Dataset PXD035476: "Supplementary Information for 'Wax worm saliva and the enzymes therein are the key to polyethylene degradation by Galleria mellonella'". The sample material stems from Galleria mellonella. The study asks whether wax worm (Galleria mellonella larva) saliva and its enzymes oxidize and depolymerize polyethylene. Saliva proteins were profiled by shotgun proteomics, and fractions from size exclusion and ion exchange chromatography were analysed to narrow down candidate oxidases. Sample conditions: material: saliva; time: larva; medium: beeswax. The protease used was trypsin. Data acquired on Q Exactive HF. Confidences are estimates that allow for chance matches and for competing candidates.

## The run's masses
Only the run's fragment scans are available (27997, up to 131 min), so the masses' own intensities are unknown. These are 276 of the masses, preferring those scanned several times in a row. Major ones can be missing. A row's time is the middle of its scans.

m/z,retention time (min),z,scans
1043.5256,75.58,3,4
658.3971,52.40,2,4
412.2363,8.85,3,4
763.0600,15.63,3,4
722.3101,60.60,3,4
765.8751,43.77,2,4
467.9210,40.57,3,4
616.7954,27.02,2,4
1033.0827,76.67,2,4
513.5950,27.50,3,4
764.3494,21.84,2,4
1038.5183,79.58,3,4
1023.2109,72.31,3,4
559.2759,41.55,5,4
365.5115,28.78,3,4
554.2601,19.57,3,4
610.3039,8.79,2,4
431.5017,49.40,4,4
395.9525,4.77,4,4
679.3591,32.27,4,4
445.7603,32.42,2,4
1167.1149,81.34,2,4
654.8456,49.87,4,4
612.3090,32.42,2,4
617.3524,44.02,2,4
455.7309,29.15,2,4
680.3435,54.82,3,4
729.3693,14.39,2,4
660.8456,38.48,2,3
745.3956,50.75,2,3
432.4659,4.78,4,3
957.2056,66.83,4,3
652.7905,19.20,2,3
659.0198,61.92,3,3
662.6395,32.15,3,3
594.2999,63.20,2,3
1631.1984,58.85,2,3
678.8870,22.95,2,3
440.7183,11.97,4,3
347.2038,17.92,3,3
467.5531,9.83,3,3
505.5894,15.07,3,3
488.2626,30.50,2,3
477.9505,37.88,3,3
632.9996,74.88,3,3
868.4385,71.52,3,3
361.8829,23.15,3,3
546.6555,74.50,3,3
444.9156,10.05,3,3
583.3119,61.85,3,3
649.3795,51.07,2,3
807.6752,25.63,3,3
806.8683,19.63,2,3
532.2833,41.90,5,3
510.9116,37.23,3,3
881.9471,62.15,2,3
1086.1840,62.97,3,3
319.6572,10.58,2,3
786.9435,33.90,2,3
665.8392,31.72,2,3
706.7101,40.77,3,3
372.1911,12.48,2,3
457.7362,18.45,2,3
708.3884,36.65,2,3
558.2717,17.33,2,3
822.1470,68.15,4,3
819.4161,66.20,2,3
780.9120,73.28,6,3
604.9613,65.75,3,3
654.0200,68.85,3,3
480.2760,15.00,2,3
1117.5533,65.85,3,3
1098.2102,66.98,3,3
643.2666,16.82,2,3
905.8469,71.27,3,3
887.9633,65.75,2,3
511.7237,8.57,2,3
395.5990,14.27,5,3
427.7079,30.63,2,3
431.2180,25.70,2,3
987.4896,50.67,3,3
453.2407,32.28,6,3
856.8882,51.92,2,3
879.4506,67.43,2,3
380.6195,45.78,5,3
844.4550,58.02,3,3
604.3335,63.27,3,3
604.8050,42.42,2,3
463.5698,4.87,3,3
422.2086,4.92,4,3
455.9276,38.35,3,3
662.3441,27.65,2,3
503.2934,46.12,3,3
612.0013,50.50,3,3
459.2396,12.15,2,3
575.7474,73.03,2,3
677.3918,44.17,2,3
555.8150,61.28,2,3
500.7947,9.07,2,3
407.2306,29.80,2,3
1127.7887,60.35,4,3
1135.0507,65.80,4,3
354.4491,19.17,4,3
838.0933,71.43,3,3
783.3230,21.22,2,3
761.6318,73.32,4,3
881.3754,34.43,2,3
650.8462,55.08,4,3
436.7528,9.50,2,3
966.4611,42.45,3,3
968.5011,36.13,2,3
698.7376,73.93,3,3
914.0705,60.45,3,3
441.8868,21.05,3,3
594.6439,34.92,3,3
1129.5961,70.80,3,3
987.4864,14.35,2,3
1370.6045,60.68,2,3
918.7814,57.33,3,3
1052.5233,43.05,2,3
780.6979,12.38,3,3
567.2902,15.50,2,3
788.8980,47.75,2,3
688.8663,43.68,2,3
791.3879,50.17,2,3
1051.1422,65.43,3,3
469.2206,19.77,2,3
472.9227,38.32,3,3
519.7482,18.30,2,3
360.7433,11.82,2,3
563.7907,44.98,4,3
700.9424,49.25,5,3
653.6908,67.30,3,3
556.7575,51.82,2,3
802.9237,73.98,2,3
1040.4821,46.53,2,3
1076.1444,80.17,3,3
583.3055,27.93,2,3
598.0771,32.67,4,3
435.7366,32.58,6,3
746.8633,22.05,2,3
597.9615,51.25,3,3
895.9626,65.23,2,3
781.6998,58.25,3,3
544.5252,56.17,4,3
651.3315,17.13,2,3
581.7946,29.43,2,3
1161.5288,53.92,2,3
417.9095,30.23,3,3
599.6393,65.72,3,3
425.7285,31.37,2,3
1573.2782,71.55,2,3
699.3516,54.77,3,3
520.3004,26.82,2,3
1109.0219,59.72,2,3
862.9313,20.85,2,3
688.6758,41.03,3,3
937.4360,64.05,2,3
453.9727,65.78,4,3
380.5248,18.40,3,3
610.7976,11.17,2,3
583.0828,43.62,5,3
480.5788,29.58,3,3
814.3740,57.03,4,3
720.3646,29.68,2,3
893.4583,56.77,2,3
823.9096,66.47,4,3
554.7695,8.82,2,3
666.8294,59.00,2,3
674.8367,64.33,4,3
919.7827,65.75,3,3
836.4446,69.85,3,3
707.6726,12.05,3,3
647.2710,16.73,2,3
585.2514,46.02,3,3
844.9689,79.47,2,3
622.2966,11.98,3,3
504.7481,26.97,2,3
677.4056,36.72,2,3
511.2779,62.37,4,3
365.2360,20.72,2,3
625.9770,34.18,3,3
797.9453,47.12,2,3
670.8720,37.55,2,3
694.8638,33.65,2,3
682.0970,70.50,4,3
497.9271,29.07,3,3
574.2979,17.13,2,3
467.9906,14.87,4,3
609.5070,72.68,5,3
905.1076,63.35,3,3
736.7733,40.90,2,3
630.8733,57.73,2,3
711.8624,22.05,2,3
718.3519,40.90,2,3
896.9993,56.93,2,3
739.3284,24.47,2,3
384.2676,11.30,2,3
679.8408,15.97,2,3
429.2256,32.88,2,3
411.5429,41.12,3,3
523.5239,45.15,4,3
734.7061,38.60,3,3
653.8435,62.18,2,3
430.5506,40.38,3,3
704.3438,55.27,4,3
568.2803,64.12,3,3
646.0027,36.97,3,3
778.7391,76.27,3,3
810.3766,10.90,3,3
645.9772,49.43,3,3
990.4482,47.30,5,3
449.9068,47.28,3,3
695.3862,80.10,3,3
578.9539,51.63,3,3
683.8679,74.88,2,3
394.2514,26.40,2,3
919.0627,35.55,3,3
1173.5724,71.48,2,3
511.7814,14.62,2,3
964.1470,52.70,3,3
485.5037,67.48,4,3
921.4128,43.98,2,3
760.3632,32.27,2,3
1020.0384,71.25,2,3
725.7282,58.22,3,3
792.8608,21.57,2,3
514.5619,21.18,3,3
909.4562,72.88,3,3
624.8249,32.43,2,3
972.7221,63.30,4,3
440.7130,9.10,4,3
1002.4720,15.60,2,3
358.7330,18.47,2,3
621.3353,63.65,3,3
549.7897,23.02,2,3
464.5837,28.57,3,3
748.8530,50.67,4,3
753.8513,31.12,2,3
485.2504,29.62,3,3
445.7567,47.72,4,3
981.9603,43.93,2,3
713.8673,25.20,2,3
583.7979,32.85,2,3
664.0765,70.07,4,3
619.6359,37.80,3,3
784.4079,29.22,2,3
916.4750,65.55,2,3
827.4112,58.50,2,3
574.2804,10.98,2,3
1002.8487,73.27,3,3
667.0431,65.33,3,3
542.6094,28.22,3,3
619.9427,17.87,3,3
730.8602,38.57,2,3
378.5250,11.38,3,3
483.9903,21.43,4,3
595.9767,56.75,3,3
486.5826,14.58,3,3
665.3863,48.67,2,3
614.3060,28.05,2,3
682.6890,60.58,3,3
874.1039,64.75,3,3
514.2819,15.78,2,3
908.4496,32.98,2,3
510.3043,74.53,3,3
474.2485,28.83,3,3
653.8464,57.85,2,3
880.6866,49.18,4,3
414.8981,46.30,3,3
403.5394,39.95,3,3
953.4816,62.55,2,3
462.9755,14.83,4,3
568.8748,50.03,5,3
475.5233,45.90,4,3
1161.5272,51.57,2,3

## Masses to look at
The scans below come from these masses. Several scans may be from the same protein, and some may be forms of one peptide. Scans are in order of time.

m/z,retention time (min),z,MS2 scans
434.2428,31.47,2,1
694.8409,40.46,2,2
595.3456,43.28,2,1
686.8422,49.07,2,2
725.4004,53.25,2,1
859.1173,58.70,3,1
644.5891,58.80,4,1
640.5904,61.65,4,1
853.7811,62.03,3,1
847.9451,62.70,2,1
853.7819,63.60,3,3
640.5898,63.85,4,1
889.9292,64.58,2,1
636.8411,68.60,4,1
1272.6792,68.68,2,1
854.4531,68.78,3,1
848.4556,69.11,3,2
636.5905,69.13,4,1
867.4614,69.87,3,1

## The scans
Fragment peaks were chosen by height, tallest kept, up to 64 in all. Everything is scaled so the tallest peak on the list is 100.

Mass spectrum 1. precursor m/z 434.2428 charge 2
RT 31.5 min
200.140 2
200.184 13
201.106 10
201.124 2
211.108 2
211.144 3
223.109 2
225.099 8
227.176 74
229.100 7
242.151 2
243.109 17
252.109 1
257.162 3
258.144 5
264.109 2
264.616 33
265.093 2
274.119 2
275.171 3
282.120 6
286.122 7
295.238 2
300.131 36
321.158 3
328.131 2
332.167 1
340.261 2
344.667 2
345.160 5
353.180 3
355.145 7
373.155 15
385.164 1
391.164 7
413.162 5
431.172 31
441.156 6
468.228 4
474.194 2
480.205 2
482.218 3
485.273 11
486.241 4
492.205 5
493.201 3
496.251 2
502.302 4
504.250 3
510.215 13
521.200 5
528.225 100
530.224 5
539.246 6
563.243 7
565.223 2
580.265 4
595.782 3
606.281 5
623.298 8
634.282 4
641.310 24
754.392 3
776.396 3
Sequence: LLLPMGSH (prob. 99%)
Marked peaks: 243.109 is y2, 300.131 is y3, 431.172 is y4, 528.225 is y5, 264.616 is y5++, 641.310 is y6, 321.158 is y6++, 754.392 is y7, 227.176 is b2, 340.261 is b3, 225.099 is y2-H2O, 282.120 is y3-H2O, 413.162 is y4-H2O, 510.215 is y5-H2O, 623.298 is y6-H2O, 201.106 is internal PM-CO, 211.144 is internal LP, 229.100 is internal PM, 286.122 is internal PMG, 373.155 is internal PMGS

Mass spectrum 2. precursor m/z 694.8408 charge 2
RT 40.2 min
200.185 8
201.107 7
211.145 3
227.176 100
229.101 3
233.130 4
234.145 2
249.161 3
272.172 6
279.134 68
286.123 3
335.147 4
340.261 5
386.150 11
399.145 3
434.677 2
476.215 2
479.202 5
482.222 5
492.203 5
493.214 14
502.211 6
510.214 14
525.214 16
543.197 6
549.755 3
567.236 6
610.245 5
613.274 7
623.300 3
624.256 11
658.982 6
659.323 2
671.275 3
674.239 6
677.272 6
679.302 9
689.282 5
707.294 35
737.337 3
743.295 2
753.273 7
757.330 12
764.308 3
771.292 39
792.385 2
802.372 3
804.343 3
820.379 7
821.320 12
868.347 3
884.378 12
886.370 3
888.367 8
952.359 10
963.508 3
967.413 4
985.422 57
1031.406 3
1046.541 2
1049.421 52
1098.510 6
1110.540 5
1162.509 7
Against scan 1, this peptide measures about 521.20 Da heavier. Recurring here: scan 1's b2 and b3. Shifted by that mass, divided by the ion's charge: scan 1's y2 to 764.308 (y7 here), y3 to 821.320 (y8 here), y4 to 952.359 (y9 here), y5 to 1049.421 (y10 here), y5++ to 525.214 (y10++ here).
Sequence: LLLPMGSHGGM[Oxidation]PY (prob. 99%)
Marked peaks: 279.134 is y2, 677.272 is y6, 764.308 is y7, 821.320 is y8, 952.359 is y9, 1049.421 is y10, 525.214 is y10++, 1162.509 is y11, 227.176 is b2, 340.261 is b3, 963.508 is b10, 1110.540 is b11, 476.215 is y5-CH4SO, 613.274 is y6-CH4SO, 757.330 is y8-CH4SO, 888.367 is y9-CH4SO, 985.422 is y10-CH4SO, 1031.406 is y10-H2O, 493.214 is y10-CH4SO++, 1098.510 is y11-CH4SO, 1046.541 is b11-CH4SO, 201.107 is internal PM-CO, 211.145 is internal LP, 229.101 is internal PM, 286.123 is internal PMG, 399.145 is internal HGGM[Oxidation], 510.214 is internal PMGSH, 567.236 is internal PMGSHG

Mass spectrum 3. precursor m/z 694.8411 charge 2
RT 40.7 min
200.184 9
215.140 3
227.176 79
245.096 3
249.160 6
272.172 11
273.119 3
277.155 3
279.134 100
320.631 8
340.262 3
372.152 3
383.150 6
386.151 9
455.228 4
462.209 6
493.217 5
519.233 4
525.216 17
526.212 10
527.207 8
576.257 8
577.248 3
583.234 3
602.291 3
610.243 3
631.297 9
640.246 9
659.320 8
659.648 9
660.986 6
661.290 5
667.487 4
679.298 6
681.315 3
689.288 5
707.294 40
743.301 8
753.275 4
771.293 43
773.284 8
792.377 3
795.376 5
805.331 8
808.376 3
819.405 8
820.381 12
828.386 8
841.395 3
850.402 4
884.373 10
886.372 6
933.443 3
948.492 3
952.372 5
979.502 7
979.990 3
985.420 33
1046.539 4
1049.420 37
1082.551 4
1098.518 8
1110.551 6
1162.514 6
The same precursor as scan 2. A modification may sit on another residue here, which would move the fragments between the two sites. Recurring here: scan 2's b2, b3, b11, y2, y9, y10, y10++ and y11.
Sequence: LLLPM[Oxidation]GSHGGMPY (prob. 99%)
Marked peaks: 279.134 is y2, 805.331 is y8, 952.372 is y9, 1049.420 is y10, 525.216 is y10++, 1162.514 is y11, 227.176 is b2, 340.262 is b3, 979.502 is b10, 1110.551 is b11, 985.420 is y10-CH4SO, 493.217 is y10-CH4SO++, 1082.551 is a11, 383.150 is internal HGGM, 526.212 is internal PM[Oxidation]GSH, 583.234 is internal PM[Oxidation]GSHG

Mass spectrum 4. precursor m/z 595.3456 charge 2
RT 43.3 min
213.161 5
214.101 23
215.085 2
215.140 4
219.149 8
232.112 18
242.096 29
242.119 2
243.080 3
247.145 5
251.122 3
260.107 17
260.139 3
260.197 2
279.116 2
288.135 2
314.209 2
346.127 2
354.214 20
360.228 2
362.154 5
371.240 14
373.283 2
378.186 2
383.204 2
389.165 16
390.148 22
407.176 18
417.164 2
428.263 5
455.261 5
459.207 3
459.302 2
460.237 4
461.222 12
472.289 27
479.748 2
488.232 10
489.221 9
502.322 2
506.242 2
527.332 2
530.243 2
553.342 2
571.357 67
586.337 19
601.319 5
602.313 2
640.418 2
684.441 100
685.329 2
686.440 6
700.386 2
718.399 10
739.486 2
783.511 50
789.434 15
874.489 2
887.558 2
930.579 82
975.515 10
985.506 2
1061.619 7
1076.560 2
Sequence: QMFVIVTPVR (prob. 99%)
Marked peaks: 371.240 is y3, 472.289 is y4, 571.357 is y5, 684.441 is y6, 783.511 is y7, 930.579 is y8, 1061.619 is y9, 260.107 is b2, 407.176 is b3, 506.242 is b4, 718.399 is b6, 354.214 is y3-NH3, 455.261 is y4-NH3, 553.342 is y5-H2O, 242.096 is b2-H2O, 243.080 is b2-NH3, 389.165 is b3-H2O, 390.148 is b3-NH3, 488.232 is b4-H2O, 489.221 is b4-NH3, 601.319 is b5-H2O, 700.386 is b6-H2O, 232.112 is a2, 586.337 is p-H2O++, 213.161 is internal VI, 219.149 is internal FV-CO, 247.145 is internal FV, 251.122 is internal MF-CO, 279.116 is internal MF, 314.209 is internal IVT, 360.228 is internal FVI, 378.186 is internal MFV

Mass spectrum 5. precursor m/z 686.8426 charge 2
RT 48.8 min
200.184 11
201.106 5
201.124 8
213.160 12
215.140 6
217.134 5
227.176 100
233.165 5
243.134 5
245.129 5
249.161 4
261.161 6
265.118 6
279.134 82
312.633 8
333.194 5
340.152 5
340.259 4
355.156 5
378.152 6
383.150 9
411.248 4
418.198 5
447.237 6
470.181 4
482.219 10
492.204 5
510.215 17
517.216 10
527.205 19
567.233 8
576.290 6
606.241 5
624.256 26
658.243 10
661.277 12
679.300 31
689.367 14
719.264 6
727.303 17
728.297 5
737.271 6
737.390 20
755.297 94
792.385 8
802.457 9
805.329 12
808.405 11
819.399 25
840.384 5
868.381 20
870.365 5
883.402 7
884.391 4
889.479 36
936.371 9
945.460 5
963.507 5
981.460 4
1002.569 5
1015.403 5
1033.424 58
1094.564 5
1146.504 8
Against scan 2, this peptide measures about 16.00 Da lighter. Recurring here: scan 2's b2, b3, b10 and y2. Moved by the same mass, divided by the ion's charge: scan 2's y6 to 661.277, y8 to 805.329, y9 to 936.371, y10 to 1033.424, y10++ to 517.216.
Sequence: LLLPMGSHGGMPY (prob. 99%)
Marked peaks: 279.134 is y2, 661.277 is y6, 805.329 is y8, 936.371 is y9, 1033.424 is y10, 517.216 is y10++, 1146.504 is y11, 227.176 is b2, 340.259 is b3, 963.507 is b10, 383.150 is internal HGGM, 510.215 is internal PMGSH, 567.233 is internal PMGSHG

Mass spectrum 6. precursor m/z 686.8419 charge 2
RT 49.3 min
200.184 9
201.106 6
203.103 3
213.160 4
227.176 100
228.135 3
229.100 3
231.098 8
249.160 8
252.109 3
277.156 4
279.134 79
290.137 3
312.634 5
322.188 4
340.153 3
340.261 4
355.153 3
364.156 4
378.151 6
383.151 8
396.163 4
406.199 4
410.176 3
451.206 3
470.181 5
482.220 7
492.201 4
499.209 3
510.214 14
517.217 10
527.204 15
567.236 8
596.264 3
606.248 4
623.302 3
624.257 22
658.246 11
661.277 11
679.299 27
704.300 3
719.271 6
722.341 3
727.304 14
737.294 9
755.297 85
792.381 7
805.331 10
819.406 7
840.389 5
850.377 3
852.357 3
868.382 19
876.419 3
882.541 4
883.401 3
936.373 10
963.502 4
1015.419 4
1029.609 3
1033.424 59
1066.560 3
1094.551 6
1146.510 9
The same precursor as scan 5. Recurring here: scan 5's b10, y2, y6, y8, y9, y10, y10++ and y11.
Sequence: LLLPMGSHGGMPY (prob. 99%)
Marked peaks: 279.134 is y2, 410.176 is y3, 661.277 is y6, 805.331 is y8, 936.373 is y9, 1033.424 is y10, 517.217 is y10++, 1146.510 is y11, 227.176 is b2, 340.261 is b3, 963.502 is b10, 1094.551 is b11, 1015.419 is y10-H2O, 1066.560 is a11, 201.106 is internal PM-CO, 229.100 is internal PM, 252.109 is internal HGG, 383.151 is internal HGGM, 510.214 is internal PMGSH, 567.236 is internal PMGSHG

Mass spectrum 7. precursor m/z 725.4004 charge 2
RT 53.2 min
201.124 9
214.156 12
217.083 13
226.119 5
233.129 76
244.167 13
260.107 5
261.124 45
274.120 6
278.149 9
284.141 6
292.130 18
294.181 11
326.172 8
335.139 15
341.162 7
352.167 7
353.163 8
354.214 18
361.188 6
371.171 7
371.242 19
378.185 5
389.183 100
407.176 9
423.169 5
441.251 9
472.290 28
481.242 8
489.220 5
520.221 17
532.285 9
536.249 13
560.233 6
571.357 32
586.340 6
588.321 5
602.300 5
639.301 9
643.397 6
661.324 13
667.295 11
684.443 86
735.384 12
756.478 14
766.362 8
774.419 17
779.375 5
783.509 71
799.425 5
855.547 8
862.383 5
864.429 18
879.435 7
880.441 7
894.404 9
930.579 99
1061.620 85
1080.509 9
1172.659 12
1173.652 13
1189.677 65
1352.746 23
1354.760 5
Relative to scan 4, the neutral mass is about 260.11 Da heavier. The peaks in common include scan 4's y3, y4, y5, y6, y7, y8 and y9. Shifted by that mass: scan 4's b2 to 520.221 (b4 here), b3 to 667.295 (b5 here), b4 to 766.362 (b6 here).
Sequence: PYQMFVIVTPVR (prob. 99%)
Marked peaks: 371.242 is y3, 472.290 is y4, 571.357 is y5, 684.443 is y6, 783.509 is y7, 930.579 is y8, 1061.620 is y9, 1189.677 is y10, 1352.746 is y11, 261.124 is b2, 389.183 is b3, 520.221 is b4, 667.295 is b5, 766.362 is b6, 879.435 is b7, 354.214 is y3-NH3, 1172.659 is y10-NH3, 586.340 is y10-H2O++, 371.171 is b3-H2O, 233.129 is a2, 361.188 is a3, 639.301 is a5, 201.124 is internal VT, 260.107 is internal QM, 292.130 is internal YQ, 378.185 is internal MFV, 407.176 is internal QMF, 423.169 is internal YQM, 880.441 is b7 isotope, 1173.652 is y10-NH3 isotope

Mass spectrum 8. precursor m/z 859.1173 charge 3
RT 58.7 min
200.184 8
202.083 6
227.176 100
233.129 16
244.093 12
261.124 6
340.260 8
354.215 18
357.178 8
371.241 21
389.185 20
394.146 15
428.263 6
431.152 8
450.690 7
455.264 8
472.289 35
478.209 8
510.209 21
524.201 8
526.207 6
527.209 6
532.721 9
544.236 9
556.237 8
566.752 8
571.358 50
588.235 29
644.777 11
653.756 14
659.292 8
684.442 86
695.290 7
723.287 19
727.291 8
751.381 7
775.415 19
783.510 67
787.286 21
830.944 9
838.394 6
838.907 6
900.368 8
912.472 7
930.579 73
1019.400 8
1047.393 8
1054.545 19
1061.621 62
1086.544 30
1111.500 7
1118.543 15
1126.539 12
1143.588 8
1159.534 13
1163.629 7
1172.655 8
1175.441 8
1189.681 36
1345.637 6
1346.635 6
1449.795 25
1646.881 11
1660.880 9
Relative to scan 3, the neutral mass is about 1186.66 Da heavier. Shared peaks include that scan's b2 and b3. Shifted by that mass, divided by the ion's charge: scan 3's y10++ to 1118.543 (y20++ here).
Sequence: LLLPM[Oxidation]GSHGGM[Oxidation]PYQMFVIVTPVR (prob. 98%)
Marked peaks: 371.241 is y3, 472.289 is y4, 571.358 is y5, 684.442 is y6, 783.510 is y7, 930.579 is y8, 1061.621 is y9, 1189.681 is y10, 1449.795 is y12, 1118.543 is y20++, 227.176 is b2, 340.260 is b3, 1126.539 is b11, 354.215 is y3-NH3, 455.264 is y4-NH3, 1172.655 is y10-NH3, 1646.881 is y15-CH4SO, 1086.544 is y20-CH4SO++, 233.129 is internal PY-CO, 261.124 is internal PY, 389.185 is internal PYQ, 526.207 is internal PM[Oxidation]GSH

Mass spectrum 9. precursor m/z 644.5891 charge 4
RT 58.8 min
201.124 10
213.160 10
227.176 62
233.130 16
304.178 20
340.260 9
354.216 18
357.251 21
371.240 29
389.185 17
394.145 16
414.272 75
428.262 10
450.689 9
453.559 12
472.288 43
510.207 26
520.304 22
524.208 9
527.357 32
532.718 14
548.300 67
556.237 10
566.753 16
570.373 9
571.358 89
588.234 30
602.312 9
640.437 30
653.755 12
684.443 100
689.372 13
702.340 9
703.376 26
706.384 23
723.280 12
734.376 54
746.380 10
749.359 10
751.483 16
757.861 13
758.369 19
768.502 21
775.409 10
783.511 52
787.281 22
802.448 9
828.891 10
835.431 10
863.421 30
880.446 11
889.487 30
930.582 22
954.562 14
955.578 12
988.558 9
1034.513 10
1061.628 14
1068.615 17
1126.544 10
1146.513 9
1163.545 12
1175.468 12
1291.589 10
Same neutral mass as scan 8, at another charge and at about the same time. Recurring here: scan 8's b11, y3, y4, y5, y6, y7, y8 and y9.
Sequence: LLLPM[Oxidation]GSHGGM[Oxidation]PYQMFVIVTPVR (prob. 85%); another sequence or form (prob. 15%)
Marked peaks: 371.240 is y3, 472.288 is y4, 571.358 is y5, 684.443 is y6, 783.511 is y7, 930.582 is y8, 1061.628 is y9, 227.176 is b2, 340.260 is b3, 1126.544 is b11, 757.861 is b14++, 354.216 is y3-NH3, 749.359 is b14-NH3++, 389.185 is internal PYQ, 758.369 is b14++ isotope

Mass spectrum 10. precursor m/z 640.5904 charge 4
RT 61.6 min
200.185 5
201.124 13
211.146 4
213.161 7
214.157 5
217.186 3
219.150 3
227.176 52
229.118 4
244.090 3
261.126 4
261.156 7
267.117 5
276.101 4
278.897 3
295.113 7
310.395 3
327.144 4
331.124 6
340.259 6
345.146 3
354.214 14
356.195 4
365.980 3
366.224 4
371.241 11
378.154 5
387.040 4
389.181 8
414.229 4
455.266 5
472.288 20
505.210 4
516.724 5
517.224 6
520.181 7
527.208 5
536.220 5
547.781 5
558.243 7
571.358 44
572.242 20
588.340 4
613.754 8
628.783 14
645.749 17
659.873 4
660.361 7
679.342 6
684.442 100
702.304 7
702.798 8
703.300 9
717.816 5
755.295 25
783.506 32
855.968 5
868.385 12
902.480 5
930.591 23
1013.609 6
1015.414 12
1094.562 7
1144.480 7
Relative to scan 9, the neutral mass is about 15.99 Da lighter. Recurring here: that scan's b2, b3, y3, y4, y5, y6, y7 and y8.
Sequence: LLLPMGSHGGMPYQM[Oxidation]FVIVTPVR (prob. 85%); another sequence or form (prob. 15%)
Marked peaks: 371.241 is y3, 472.288 is y4, 571.358 is y5, 684.442 is y6, 783.506 is y7, 930.591 is y8, 227.176 is b2, 340.259 is b3, 1094.562 is b11, 547.781 is b11++, 354.214 is y3-NH3, 455.266 is y4-NH3, 201.124 is internal VT, 211.146 is internal LP, 213.161 is internal VI, 261.126 is internal PY, 267.117 is internal M[Oxidation]F-CO, 276.101 is internal QM[Oxidation], 295.113 is internal M[Oxidation]F, 389.181 is internal PYQ, 536.220 is internal PYQM[Oxidation]

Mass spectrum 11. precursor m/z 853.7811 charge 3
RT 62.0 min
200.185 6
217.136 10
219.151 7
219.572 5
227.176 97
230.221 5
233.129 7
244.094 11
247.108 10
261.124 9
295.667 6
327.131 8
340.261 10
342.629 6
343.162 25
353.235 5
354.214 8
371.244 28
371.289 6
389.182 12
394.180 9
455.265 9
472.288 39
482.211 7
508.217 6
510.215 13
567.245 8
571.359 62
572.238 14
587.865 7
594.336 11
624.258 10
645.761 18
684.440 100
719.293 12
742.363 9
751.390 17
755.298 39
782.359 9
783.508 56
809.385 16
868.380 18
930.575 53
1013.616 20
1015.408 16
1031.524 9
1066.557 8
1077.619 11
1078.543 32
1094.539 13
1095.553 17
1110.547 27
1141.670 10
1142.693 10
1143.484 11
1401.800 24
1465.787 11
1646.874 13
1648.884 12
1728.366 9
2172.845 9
Same neutral mass as scan 10, in a different charge state and at about the same time. Shared peaks include scan 10's b3, b11, y3, y4, y5, y6, y7 and y8.
Sequence: LLLPMGSHGGMPYQM[Oxidation]FVIVTPVR (prob. 90%)
Marked peaks: 371.244 is y3, 472.288 is y4, 571.359 is y5, 684.440 is y6, 783.508 is y7, 930.575 is y8, 1077.619 is y9, 1465.787 is y12, 1110.547 is y20++, 227.176 is b2, 340.261 is b3, 1094.539 is b11, 354.214 is y3-NH3, 455.265 is y4-NH3, 1013.616 is y9-CH4SO, 1141.670 is y10-CH4SO, 594.336 is y10-H2O++, 1401.800 is y12-CH4SO, 1646.874 is y15-CH4SO, 1078.543 is y20-CH4SO++, 1066.557 is a11, 233.129 is internal PY-CO, 261.124 is internal PY, 389.182 is internal PYQ, 394.180 is internal M[Oxidation]FV, 510.215 is internal PMGSH, 782.359 is internal PYQM[Oxidation]FV

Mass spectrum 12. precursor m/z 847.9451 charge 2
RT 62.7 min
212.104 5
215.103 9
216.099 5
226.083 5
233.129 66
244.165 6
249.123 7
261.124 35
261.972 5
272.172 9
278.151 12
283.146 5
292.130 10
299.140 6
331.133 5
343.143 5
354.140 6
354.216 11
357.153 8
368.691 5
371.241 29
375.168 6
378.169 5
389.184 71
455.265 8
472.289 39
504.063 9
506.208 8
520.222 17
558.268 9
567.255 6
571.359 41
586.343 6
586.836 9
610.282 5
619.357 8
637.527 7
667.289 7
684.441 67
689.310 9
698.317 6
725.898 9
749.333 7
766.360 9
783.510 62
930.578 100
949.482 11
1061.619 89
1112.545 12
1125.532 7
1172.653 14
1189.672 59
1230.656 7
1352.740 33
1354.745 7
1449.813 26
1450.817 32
Compared with scan 7, this peptide measures about 245.09 Da heavier. Shared peaks include that scan's y4, y5, y6, y7, y8, y9, y10 and y11. Shifted by that mass: that scan's b2 to 506.208 (b5 here).
Sequence: GGMPYQMFVIVTPVR (prob. 99%)
Marked peaks: 371.241 is y3, 472.289 is y4, 571.359 is y5, 684.441 is y6, 783.510 is y7, 930.578 is y8, 1061.619 is y9, 1189.672 is y10, 1352.740 is y11, 343.143 is b4, 506.208 is b5, 354.216 is y3-NH3, 455.265 is y4-NH3, 1172.653 is y10-NH3, 586.343 is y10-H2O++, 233.129 is internal PY-CO, 261.124 is internal PY, 292.130 is internal YQ, 389.184 is internal PYQ, 520.222 is internal MPYQ, 667.289 is internal PYQMF, 766.360 is internal PYQMFV

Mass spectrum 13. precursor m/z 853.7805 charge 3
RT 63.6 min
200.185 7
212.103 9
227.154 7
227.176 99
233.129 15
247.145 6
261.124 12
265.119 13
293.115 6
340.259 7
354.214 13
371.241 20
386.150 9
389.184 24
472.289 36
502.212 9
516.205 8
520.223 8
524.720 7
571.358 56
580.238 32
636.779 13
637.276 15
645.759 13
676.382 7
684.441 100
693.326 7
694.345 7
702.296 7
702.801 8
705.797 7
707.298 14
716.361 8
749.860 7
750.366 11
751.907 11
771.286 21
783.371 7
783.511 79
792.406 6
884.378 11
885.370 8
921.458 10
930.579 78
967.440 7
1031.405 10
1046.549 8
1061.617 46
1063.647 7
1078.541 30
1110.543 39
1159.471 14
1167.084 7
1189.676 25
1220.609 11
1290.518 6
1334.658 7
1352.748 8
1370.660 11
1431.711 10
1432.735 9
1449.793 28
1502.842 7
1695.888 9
Same precursor as scan 11, but 2 min later. A modification may sit on another residue here, which would move the fragments between the two sites. Recurring here: scan 11's b2, b3, y3, y4, y5, y6, y7 and y8.
Sequence: LLLPM[Oxidation]GSHGGMPYQMFVIVTPVR (prob. 60%); LLLPMGSHGGM[Oxidation]PYQMFVIVTPVR (prob. 40%)
Marked peaks (first sequence): 371.241 is y3, 472.289 is y4, 571.358 is y5, 684.441 is y6, 783.511 is y7, 930.579 is y8, 1061.617 is y9, 1189.676 is y10, 1352.748 is y11, 1449.793 is y12, 1167.084 is y21++, 227.176 is b2, 340.259 is b3, 1110.543 is b11, 1370.660 is b13, 749.860 is b14++, 354.214 is y3-NH3, 1046.549 is b11-CH4SO, 233.129 is internal PY-CO, 247.145 is internal FV, 261.124 is internal PY, 389.184 is internal PYQ, 520.223 is internal MPYQ, 750.366 is b14++ isotope

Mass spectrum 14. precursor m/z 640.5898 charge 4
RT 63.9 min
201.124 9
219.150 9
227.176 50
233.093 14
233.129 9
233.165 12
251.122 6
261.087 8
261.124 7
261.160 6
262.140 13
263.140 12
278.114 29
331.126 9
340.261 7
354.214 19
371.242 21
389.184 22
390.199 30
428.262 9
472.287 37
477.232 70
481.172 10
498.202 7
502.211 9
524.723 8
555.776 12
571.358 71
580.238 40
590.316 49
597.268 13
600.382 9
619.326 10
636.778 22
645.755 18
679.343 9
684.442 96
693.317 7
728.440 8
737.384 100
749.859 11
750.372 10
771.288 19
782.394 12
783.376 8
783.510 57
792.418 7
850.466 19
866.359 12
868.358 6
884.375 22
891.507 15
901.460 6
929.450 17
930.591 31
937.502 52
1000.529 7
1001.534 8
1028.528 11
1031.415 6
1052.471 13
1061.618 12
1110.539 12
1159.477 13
The same precursor as scan 10, but 2 min later. A modification may sit on another residue here, which would move the fragments between the two sites. Shared peaks include scan 10's b2, b3, y3, y4, y5, y6 and y7.
Sequence: LLLPMGSHGGM[Oxidation]PYQMFVIVTPVR (prob. 50%); LLLPM[Oxidation]GSHGGMPYQMFVIVTPVR (prob. 40%)
Marked peaks (first sequence): 371.242 is y3, 472.287 is y4, 571.358 is y5, 684.442 is y6, 783.510 is y7, 1061.618 is y9, 227.176 is b2, 340.261 is b3, 1110.539 is b11, 555.776 is b11++, 749.859 is b14++, 354.214 is y3-NH3, 929.450 is b17-H2O++, 389.184 is internal PYQ
Likely also present: YNYGVEGTVSIFLSGADK, charge 3, m/z 640.65; its peaks: 262.140 is y2, 278.114 is b2, 390.199 is y4, 477.232 is y5, 498.202 is b4, 590.316 is y6, 597.268 is b5, 737.384 is y7, 850.466 is y8, 884.375 is b8, 937.502 is y9

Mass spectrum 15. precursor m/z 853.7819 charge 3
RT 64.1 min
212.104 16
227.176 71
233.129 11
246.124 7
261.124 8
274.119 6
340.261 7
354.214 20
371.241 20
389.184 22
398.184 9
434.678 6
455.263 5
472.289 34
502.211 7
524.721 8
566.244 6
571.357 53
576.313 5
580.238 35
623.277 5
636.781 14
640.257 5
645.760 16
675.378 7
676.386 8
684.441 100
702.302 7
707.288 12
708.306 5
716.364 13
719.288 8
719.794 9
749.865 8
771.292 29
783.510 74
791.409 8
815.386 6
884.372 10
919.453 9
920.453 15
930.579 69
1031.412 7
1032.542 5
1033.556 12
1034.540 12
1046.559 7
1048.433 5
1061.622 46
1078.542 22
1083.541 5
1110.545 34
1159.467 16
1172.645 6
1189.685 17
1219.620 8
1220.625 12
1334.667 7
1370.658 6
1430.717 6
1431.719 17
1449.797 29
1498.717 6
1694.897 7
Same precursor as scan 11, but 2 min later. A modification may sit on another residue here, which would move the fragments between the two sites. The peaks in common include that scan's b2, b3, y3, y4, y5, y6, y7 and y8.
Sequence: LLLPM[Oxidation]GSHGGMPYQMFVIVTPVR (prob. 70%); LLLPMGSHGGM[Oxidation]PYQMFVIVTPVR (prob. 25%)
Marked peaks (first sequence): 371.241 is y3, 472.289 is y4, 571.357 is y5, 684.441 is y6, 783.510 is y7, 930.579 is y8, 1061.622 is y9, 1189.685 is y10, 1449.797 is y12, 227.176 is b2, 340.261 is b3, 1110.545 is b11, 1370.658 is b13, 1498.717 is b14, 749.865 is b14++, 815.386 is b15++, 354.214 is y3-NH3, 455.263 is y4-NH3, 1172.645 is y10-NH3, 233.129 is internal PY-CO, 261.124 is internal PY, 389.184 is internal PYQ

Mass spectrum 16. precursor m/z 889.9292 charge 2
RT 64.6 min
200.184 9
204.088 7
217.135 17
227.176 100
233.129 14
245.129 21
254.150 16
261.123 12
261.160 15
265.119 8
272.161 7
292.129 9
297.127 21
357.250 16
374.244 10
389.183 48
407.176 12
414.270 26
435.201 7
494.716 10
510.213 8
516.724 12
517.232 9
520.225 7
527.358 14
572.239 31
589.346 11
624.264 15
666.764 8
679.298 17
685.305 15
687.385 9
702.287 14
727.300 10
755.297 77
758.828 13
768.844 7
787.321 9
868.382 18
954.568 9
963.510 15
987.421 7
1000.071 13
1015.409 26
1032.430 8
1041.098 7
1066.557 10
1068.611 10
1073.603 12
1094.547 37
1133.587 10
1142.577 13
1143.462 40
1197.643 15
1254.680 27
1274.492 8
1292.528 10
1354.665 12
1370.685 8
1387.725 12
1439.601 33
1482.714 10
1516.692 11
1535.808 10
Relative to scan 5, the neutral mass is about 406.17 Da heavier. The peaks in common include scan 5's b2 and b10. Shifted by that mass: that scan's y2 to 685.305 (y5 here), y10 to 1439.601 (y13 here).
Sequence: LLLPMGSHGGMPYQMF (prob. 85%); another sequence or form (prob. 15%)
Marked peaks: 297.127 is y2, 685.305 is y5, 1439.601 is y13, 227.176 is b2, 963.510 is b10, 1094.547 is b11, 1354.665 is b13, 1482.714 is b14, 407.176 is y3-H2O, 1066.557 is a11, 389.183 is internal PYQ, 510.213 is internal PMGSH, 520.225 is internal MPYQ

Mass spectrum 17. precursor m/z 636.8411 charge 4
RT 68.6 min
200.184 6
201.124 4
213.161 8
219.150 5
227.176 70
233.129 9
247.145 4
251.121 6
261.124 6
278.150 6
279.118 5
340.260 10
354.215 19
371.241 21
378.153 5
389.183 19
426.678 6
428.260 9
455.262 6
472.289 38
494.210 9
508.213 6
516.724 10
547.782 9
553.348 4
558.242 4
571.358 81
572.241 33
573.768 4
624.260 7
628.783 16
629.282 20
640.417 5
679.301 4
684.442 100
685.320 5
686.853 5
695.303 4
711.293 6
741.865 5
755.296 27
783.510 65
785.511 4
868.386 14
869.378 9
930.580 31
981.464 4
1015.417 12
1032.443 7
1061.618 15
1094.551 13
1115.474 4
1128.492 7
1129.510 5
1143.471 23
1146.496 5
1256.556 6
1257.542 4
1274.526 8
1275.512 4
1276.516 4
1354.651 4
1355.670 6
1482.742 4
Sequence: LLLPMGSHGGMPYQMFVIVTPVR selected as M+1 (prob. 99%)
Marked peaks: 371.241 is y3, 472.289 is y4, 571.358 is y5, 684.442 is y6, 783.510 is y7, 930.580 is y8, 1061.618 is y9, 227.176 is b2, 340.260 is b3, 1094.551 is b11, 547.782 is b11++, 741.865 is b14++, 354.215 is y3-NH3, 455.262 is y4-NH3, 553.348 is y5-H2O, 201.124 is internal VT, 213.161 is internal VI, 219.150 is internal FV-CO, 233.129 is internal PY-CO, 247.145 is internal FV, 251.121 is internal MF-CO, 261.124 is internal PY, 279.118 is internal MF, 389.183 is internal PYQ

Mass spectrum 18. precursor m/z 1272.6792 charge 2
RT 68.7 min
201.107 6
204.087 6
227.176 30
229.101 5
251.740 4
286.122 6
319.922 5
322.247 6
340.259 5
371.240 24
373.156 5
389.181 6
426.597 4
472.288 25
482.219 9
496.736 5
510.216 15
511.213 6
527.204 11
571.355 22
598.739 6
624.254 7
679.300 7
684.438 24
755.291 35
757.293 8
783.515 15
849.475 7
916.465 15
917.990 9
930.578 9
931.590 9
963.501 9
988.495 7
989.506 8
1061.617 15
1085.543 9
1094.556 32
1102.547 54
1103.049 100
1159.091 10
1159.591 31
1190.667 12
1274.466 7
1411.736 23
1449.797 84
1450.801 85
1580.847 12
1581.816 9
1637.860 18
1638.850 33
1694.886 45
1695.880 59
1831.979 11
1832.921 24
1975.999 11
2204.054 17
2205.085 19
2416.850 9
Sequence: LLLPMGSHGGMPYQMFVIVTPVR selected as M+1 (prob. 99%)
Marked peaks: 371.240 is y3, 472.288 is y4, 571.355 is y5, 684.438 is y6, 783.515 is y7, 930.578 is y8, 1061.617 is y9, 1449.797 is y12, 1580.847 is y13, 1637.860 is y14, 1694.886 is y15, 916.465 is y16++, 1975.999 is y18, 988.495 is y18++, 2204.054 is y20, 1102.547 is y20++, 1159.091 is y21++, 227.176 is b2, 340.259 is b3, 849.475 is b8, 963.501 is b10, 1094.556 is b11, 322.247 is b3-H2O, 201.107 is internal PM-CO, 229.101 is internal PM, 286.122 is internal PMG, 373.156 is internal PMGS, 389.181 is internal PYQ, 510.216 is internal PMGSH, 1103.049 is y20++ isotope, 1159.591 is y21++ isotope, 1450.801 is y12 isotope, 1638.850 is y14 isotope, 1695.880 is y15 isotope

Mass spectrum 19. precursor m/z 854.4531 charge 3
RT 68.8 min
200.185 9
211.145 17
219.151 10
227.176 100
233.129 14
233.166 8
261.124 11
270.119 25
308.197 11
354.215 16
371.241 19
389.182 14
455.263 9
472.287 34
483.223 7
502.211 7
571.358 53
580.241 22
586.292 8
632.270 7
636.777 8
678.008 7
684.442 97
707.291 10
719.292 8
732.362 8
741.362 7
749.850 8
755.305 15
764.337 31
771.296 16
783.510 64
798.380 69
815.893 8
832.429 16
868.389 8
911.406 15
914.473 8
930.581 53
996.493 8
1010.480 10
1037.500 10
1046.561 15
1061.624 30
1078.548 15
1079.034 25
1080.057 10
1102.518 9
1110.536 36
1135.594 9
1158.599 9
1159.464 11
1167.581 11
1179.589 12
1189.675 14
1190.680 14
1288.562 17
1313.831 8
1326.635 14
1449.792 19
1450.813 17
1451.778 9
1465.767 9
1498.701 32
Sequence: LLLPMGSHGGM[Oxidation]PYQMFVIVTPVR selected as M+2 (prob. 90%); LLLPM[Oxidation]GSHGGMPYQMFVIVTPVR selected as M+2 (prob. 10%)
Marked peaks (first sequence): 371.241 is y3, 472.287 is y4, 571.358 is y5, 684.442 is y6, 783.510 is y7, 930.581 is y8, 1061.624 is y9, 1189.675 is y10, 1449.792 is y12, 996.493 is y18++, 227.176 is b2, 1110.536 is b11, 1498.701 is b14, 354.215 is y3-NH3, 455.263 is y4-NH3, 211.145 is internal LP, 233.129 is internal PY-CO, 261.124 is internal PY, 389.182 is internal PYQ, 1190.680 is y10 isotope

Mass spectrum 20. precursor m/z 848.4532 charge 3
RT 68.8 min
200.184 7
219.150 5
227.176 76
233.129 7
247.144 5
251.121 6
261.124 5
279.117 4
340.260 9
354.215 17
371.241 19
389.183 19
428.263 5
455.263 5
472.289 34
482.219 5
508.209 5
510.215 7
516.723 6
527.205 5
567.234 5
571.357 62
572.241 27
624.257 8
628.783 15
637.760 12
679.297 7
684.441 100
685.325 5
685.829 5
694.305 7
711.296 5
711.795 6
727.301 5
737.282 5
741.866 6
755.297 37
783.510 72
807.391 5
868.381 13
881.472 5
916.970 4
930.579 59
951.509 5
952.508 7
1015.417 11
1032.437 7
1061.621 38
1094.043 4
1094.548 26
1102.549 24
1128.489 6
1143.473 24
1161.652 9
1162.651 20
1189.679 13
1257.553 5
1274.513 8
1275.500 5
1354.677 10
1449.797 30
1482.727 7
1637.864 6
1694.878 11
Against scan 11, the neutral mass is about 15.98 Da lighter. Shared peaks include scan 11's b3, b11, y3, y4, y5, y6, y7 and y8. Shifted by that mass, divided by the ion's charge: scan 11's y9 to 1061.621, y12 to 1449.797, y20++ to 1102.549.
Sequence: LLLPMGSHGGMPYQMFVIVTPVR (prob. 99%)
Marked peaks: 371.241 is y3, 472.289 is y4, 571.357 is y5, 684.441 is y6, 783.510 is y7, 930.579 is y8, 1061.621 is y9, 1189.679 is y10, 1449.797 is y12, 1637.864 is y14, 1694.878 is y15, 1102.549 is y20++, 227.176 is b2, 340.260 is b3, 1094.548 is b11, 1354.677 is b13, 1482.727 is b14, 741.866 is b14++, 807.391 is b15++, 354.215 is y3-NH3, 455.263 is y4-NH3, 1094.043 is y20-NH3++, 219.150 is internal FV-CO, 233.129 is internal PY-CO, 247.144 is internal FV, 251.121 is internal MF-CO, 261.124 is internal PY, 279.117 is internal MF, 389.183 is internal PYQ, 510.215 is internal PMGSH, 567.234 is internal PMGSHG

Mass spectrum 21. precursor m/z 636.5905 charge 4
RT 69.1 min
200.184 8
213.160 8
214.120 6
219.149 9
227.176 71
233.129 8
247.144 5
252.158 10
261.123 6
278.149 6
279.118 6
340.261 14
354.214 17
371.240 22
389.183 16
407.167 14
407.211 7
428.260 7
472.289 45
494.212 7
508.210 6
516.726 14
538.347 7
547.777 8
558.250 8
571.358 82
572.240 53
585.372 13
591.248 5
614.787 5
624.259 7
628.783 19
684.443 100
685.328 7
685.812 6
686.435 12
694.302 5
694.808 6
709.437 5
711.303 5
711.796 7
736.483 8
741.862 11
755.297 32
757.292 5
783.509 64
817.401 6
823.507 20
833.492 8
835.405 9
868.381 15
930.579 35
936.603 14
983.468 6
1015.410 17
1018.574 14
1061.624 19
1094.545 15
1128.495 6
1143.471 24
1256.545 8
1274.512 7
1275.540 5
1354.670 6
Same neutral mass as scan 20, in a different charge state and at about the same time. Shared peaks include scan 20's b14++, y3, y4, y5, y6, y7, y8 and y9.
Sequence: LLLPMGSHGGMPYQMFVIVTPVR (prob. 99%)
Marked peaks: 371.240 is y3, 472.289 is y4, 571.358 is y5, 684.443 is y6, 783.509 is y7, 930.579 is y8, 1061.624 is y9, 227.176 is b2, 340.261 is b3, 1094.545 is b11, 547.777 is b11++, 1354.670 is b13, 741.862 is b14++, 354.214 is y3-NH3, 213.160 is internal VI, 219.149 is internal FV-CO, 233.129 is internal PY-CO, 247.144 is internal FV, 261.123 is internal PY, 279.118 is internal MF, 389.183 is internal PYQ

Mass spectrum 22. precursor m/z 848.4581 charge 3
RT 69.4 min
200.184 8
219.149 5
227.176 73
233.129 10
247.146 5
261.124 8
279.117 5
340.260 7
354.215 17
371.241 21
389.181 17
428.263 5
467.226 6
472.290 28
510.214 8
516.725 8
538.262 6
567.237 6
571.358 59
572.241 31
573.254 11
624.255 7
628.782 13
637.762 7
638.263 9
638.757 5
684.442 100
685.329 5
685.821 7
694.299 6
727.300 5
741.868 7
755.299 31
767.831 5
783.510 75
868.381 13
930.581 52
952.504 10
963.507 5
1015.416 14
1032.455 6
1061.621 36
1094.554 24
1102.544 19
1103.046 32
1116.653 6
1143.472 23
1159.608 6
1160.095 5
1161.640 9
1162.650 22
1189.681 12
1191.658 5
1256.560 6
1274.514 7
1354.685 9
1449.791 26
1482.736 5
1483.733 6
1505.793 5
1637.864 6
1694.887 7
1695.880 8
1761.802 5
Same precursor as scan 20. The peaks in common include scan 20's y7, y8, y9, y10, y12, y14, y15 and y20++.
Sequence: LLLPMGSHGGMPYQMFVIVTPVR (prob. 90%)
Marked peaks: 371.241 is y3, 472.290 is y4, 571.358 is y5, 684.442 is y6, 783.510 is y7, 930.581 is y8, 1061.621 is y9, 1189.681 is y10, 1449.791 is y12, 1637.864 is y14, 1694.887 is y15, 1102.544 is y20++, 227.176 is b2, 340.260 is b3, 963.507 is b10, 1094.554 is b11, 1482.736 is b14, 741.868 is b14++, 354.215 is y3-NH3, 219.149 is internal FV-CO, 233.129 is internal PY-CO, 247.146 is internal FV, 261.124 is internal PY, 279.117 is internal MF, 389.181 is internal PYQ, 510.214 is internal PMGSH, 567.237 is internal PMGSHG, 1103.046 is y20++ isotope, 1483.733 is b14 isotope, 1695.880 is y15 isotope

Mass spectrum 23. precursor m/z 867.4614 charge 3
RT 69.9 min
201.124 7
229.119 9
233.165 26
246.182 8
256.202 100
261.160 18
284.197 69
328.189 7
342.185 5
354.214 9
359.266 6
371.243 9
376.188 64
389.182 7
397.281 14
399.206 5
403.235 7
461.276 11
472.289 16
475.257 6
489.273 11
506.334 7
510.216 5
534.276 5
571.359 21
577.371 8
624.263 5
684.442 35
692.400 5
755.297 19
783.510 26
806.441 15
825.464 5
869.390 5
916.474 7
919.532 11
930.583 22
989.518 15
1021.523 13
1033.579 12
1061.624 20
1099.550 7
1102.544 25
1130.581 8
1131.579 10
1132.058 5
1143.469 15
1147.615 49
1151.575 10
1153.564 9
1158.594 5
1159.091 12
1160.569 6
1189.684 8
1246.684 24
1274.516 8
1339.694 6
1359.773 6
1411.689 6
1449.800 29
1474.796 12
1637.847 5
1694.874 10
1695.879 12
Relative to scan 22, this peptide measures about 57.01 Da heavier. The peaks in common include that scan's y7, y8, y9, y10, y12, y14, y15 and y20++. Moved by the same mass: that scan's b11 to 1151.575.
Sequence: [Carbamidomethyl]-LLLPMGSHGGMPYQMFVIVTPVR (prob. 65%); another sequence or form (prob. 35%)
Marked peaks: 371.243 is y3, 472.289 is y4, 571.359 is y5, 684.442 is y6, 783.510 is y7, 930.583 is y8, 1061.624 is y9, 1189.684 is y10, 1449.800 is y12, 1637.847 is y14, 1694.874 is y15, 916.474 is y16++, 1102.544 is y20++, 1159.091 is y21++, 284.197 is b2, 397.281 is b3, 1151.575 is b11, 1411.689 is b13, 354.214 is y3-NH3, 256.202 is a2, 201.124 is internal VT, 342.185 is internal LPM, 389.182 is internal PYQ, 399.206 is internal LPMG, 510.216 is internal PMGSH, 1695.879 is y15 isotope

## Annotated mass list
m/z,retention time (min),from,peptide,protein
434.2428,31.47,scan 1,LLLPMGSH,Basic juvenile hormone-suppressible protein 1 (A0A6J1WF64)
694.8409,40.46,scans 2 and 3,LLLPM[Oxidation]GSHGGMPY,Basic juvenile hormone-suppressible protein 1 (A0A6J1WF64)
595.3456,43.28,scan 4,QMFVIVTPVR,Basic juvenile hormone-suppressible protein 1 (A0A6J1WF64)
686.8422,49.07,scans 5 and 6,LLLPMGSHGGMPY,Basic juvenile hormone-suppressible protein 1 (A0A6J1WF64)
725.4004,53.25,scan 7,PYQMFVIVTPVR,Basic juvenile hormone-suppressible protein 1 (A0A6J1WF64)
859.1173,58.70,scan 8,LLLPM[Oxidation]GSHGGM[Oxidation]PYQMFVIVTPVR,Basic juvenile hormone-suppressible protein 1 (A0A6J1WF64)
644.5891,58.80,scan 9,LLLPM[Oxidation]GSHGGM[Oxidation]PYQMFVIVTPVR,Basic juvenile hormone-suppressible protein 1 (A0A6J1WF64)
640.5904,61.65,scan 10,LLLPMGSHGGMPYQM[Oxidation]FVIVTPVR,Basic juvenile hormone-suppressible protein 1 (A0A6J1WF64)
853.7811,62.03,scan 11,LLLPMGSHGGMPYQM[Oxidation]FVIVTPVR,Basic juvenile hormone-suppressible protein 1 (A0A6J1WF64)
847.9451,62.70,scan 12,GGMPYQMFVIVTPVR,Basic juvenile hormone-suppressible protein 1 (A0A6J1WF64)
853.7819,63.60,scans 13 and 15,LLLPM[Oxidation]GSHGGMPYQMFVIVTPVR (site uncertain),Basic juvenile hormone-suppressible protein 1 (A0A6J1WF64)
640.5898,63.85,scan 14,LLLPMGSHGGM[Oxidation]PYQMFVIVTPVR (site uncertain),Basic juvenile hormone-suppressible protein 1 (A0A6J1WF64)
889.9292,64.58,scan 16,LLLPMGSHGGMPYQMF,Basic juvenile hormone-suppressible protein 1 (A0A6J1WF64)
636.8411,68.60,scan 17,LLLPMGSHGGMPYQMFVIVTPVR selected as M+1,Basic juvenile hormone-suppressible protein 1 (A0A6J1WF64)
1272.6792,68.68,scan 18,LLLPMGSHGGMPYQMFVIVTPVR selected as M+1,Basic juvenile hormone-suppressible protein 1 (A0A6J1WF64)
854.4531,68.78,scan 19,LLLPMGSHGGM[Oxidation]PYQMFVIVTPVR selected as M+2 (site uncertain),Basic juvenile hormone-suppressible protein 1 (A0A6J1WF64)
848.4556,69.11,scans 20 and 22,LLLPMGSHGGMPYQMFVIVTPVR,Basic juvenile hormone-suppressible protein 1 (A0A6J1WF64)
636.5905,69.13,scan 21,LLLPMGSHGGMPYQMFVIVTPVR,Basic juvenile hormone-suppressible protein 1 (A0A6J1WF64)
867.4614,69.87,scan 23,[Carbamidomethyl]-LLLPMGSHGGMPYQMFVIVTPVR (uncertain),"Basic juvenile hormone-suppressible protein 1 (A0A6J1WF64), if the peptide is right"

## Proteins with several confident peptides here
- Scans 1, 2, 3, 4, 5, 6, 7, 8, 9, 10, 11, 12, 13, 14, 15, 16, 17, 18, 19, 20, 21 and 22: 7 peptides of Basic juvenile hormone-suppressible protein 1 (LOC113509921, A0A6J1WF64). These scans cover residues 622-644 of its 752 residues. Scan 23 may belong here too.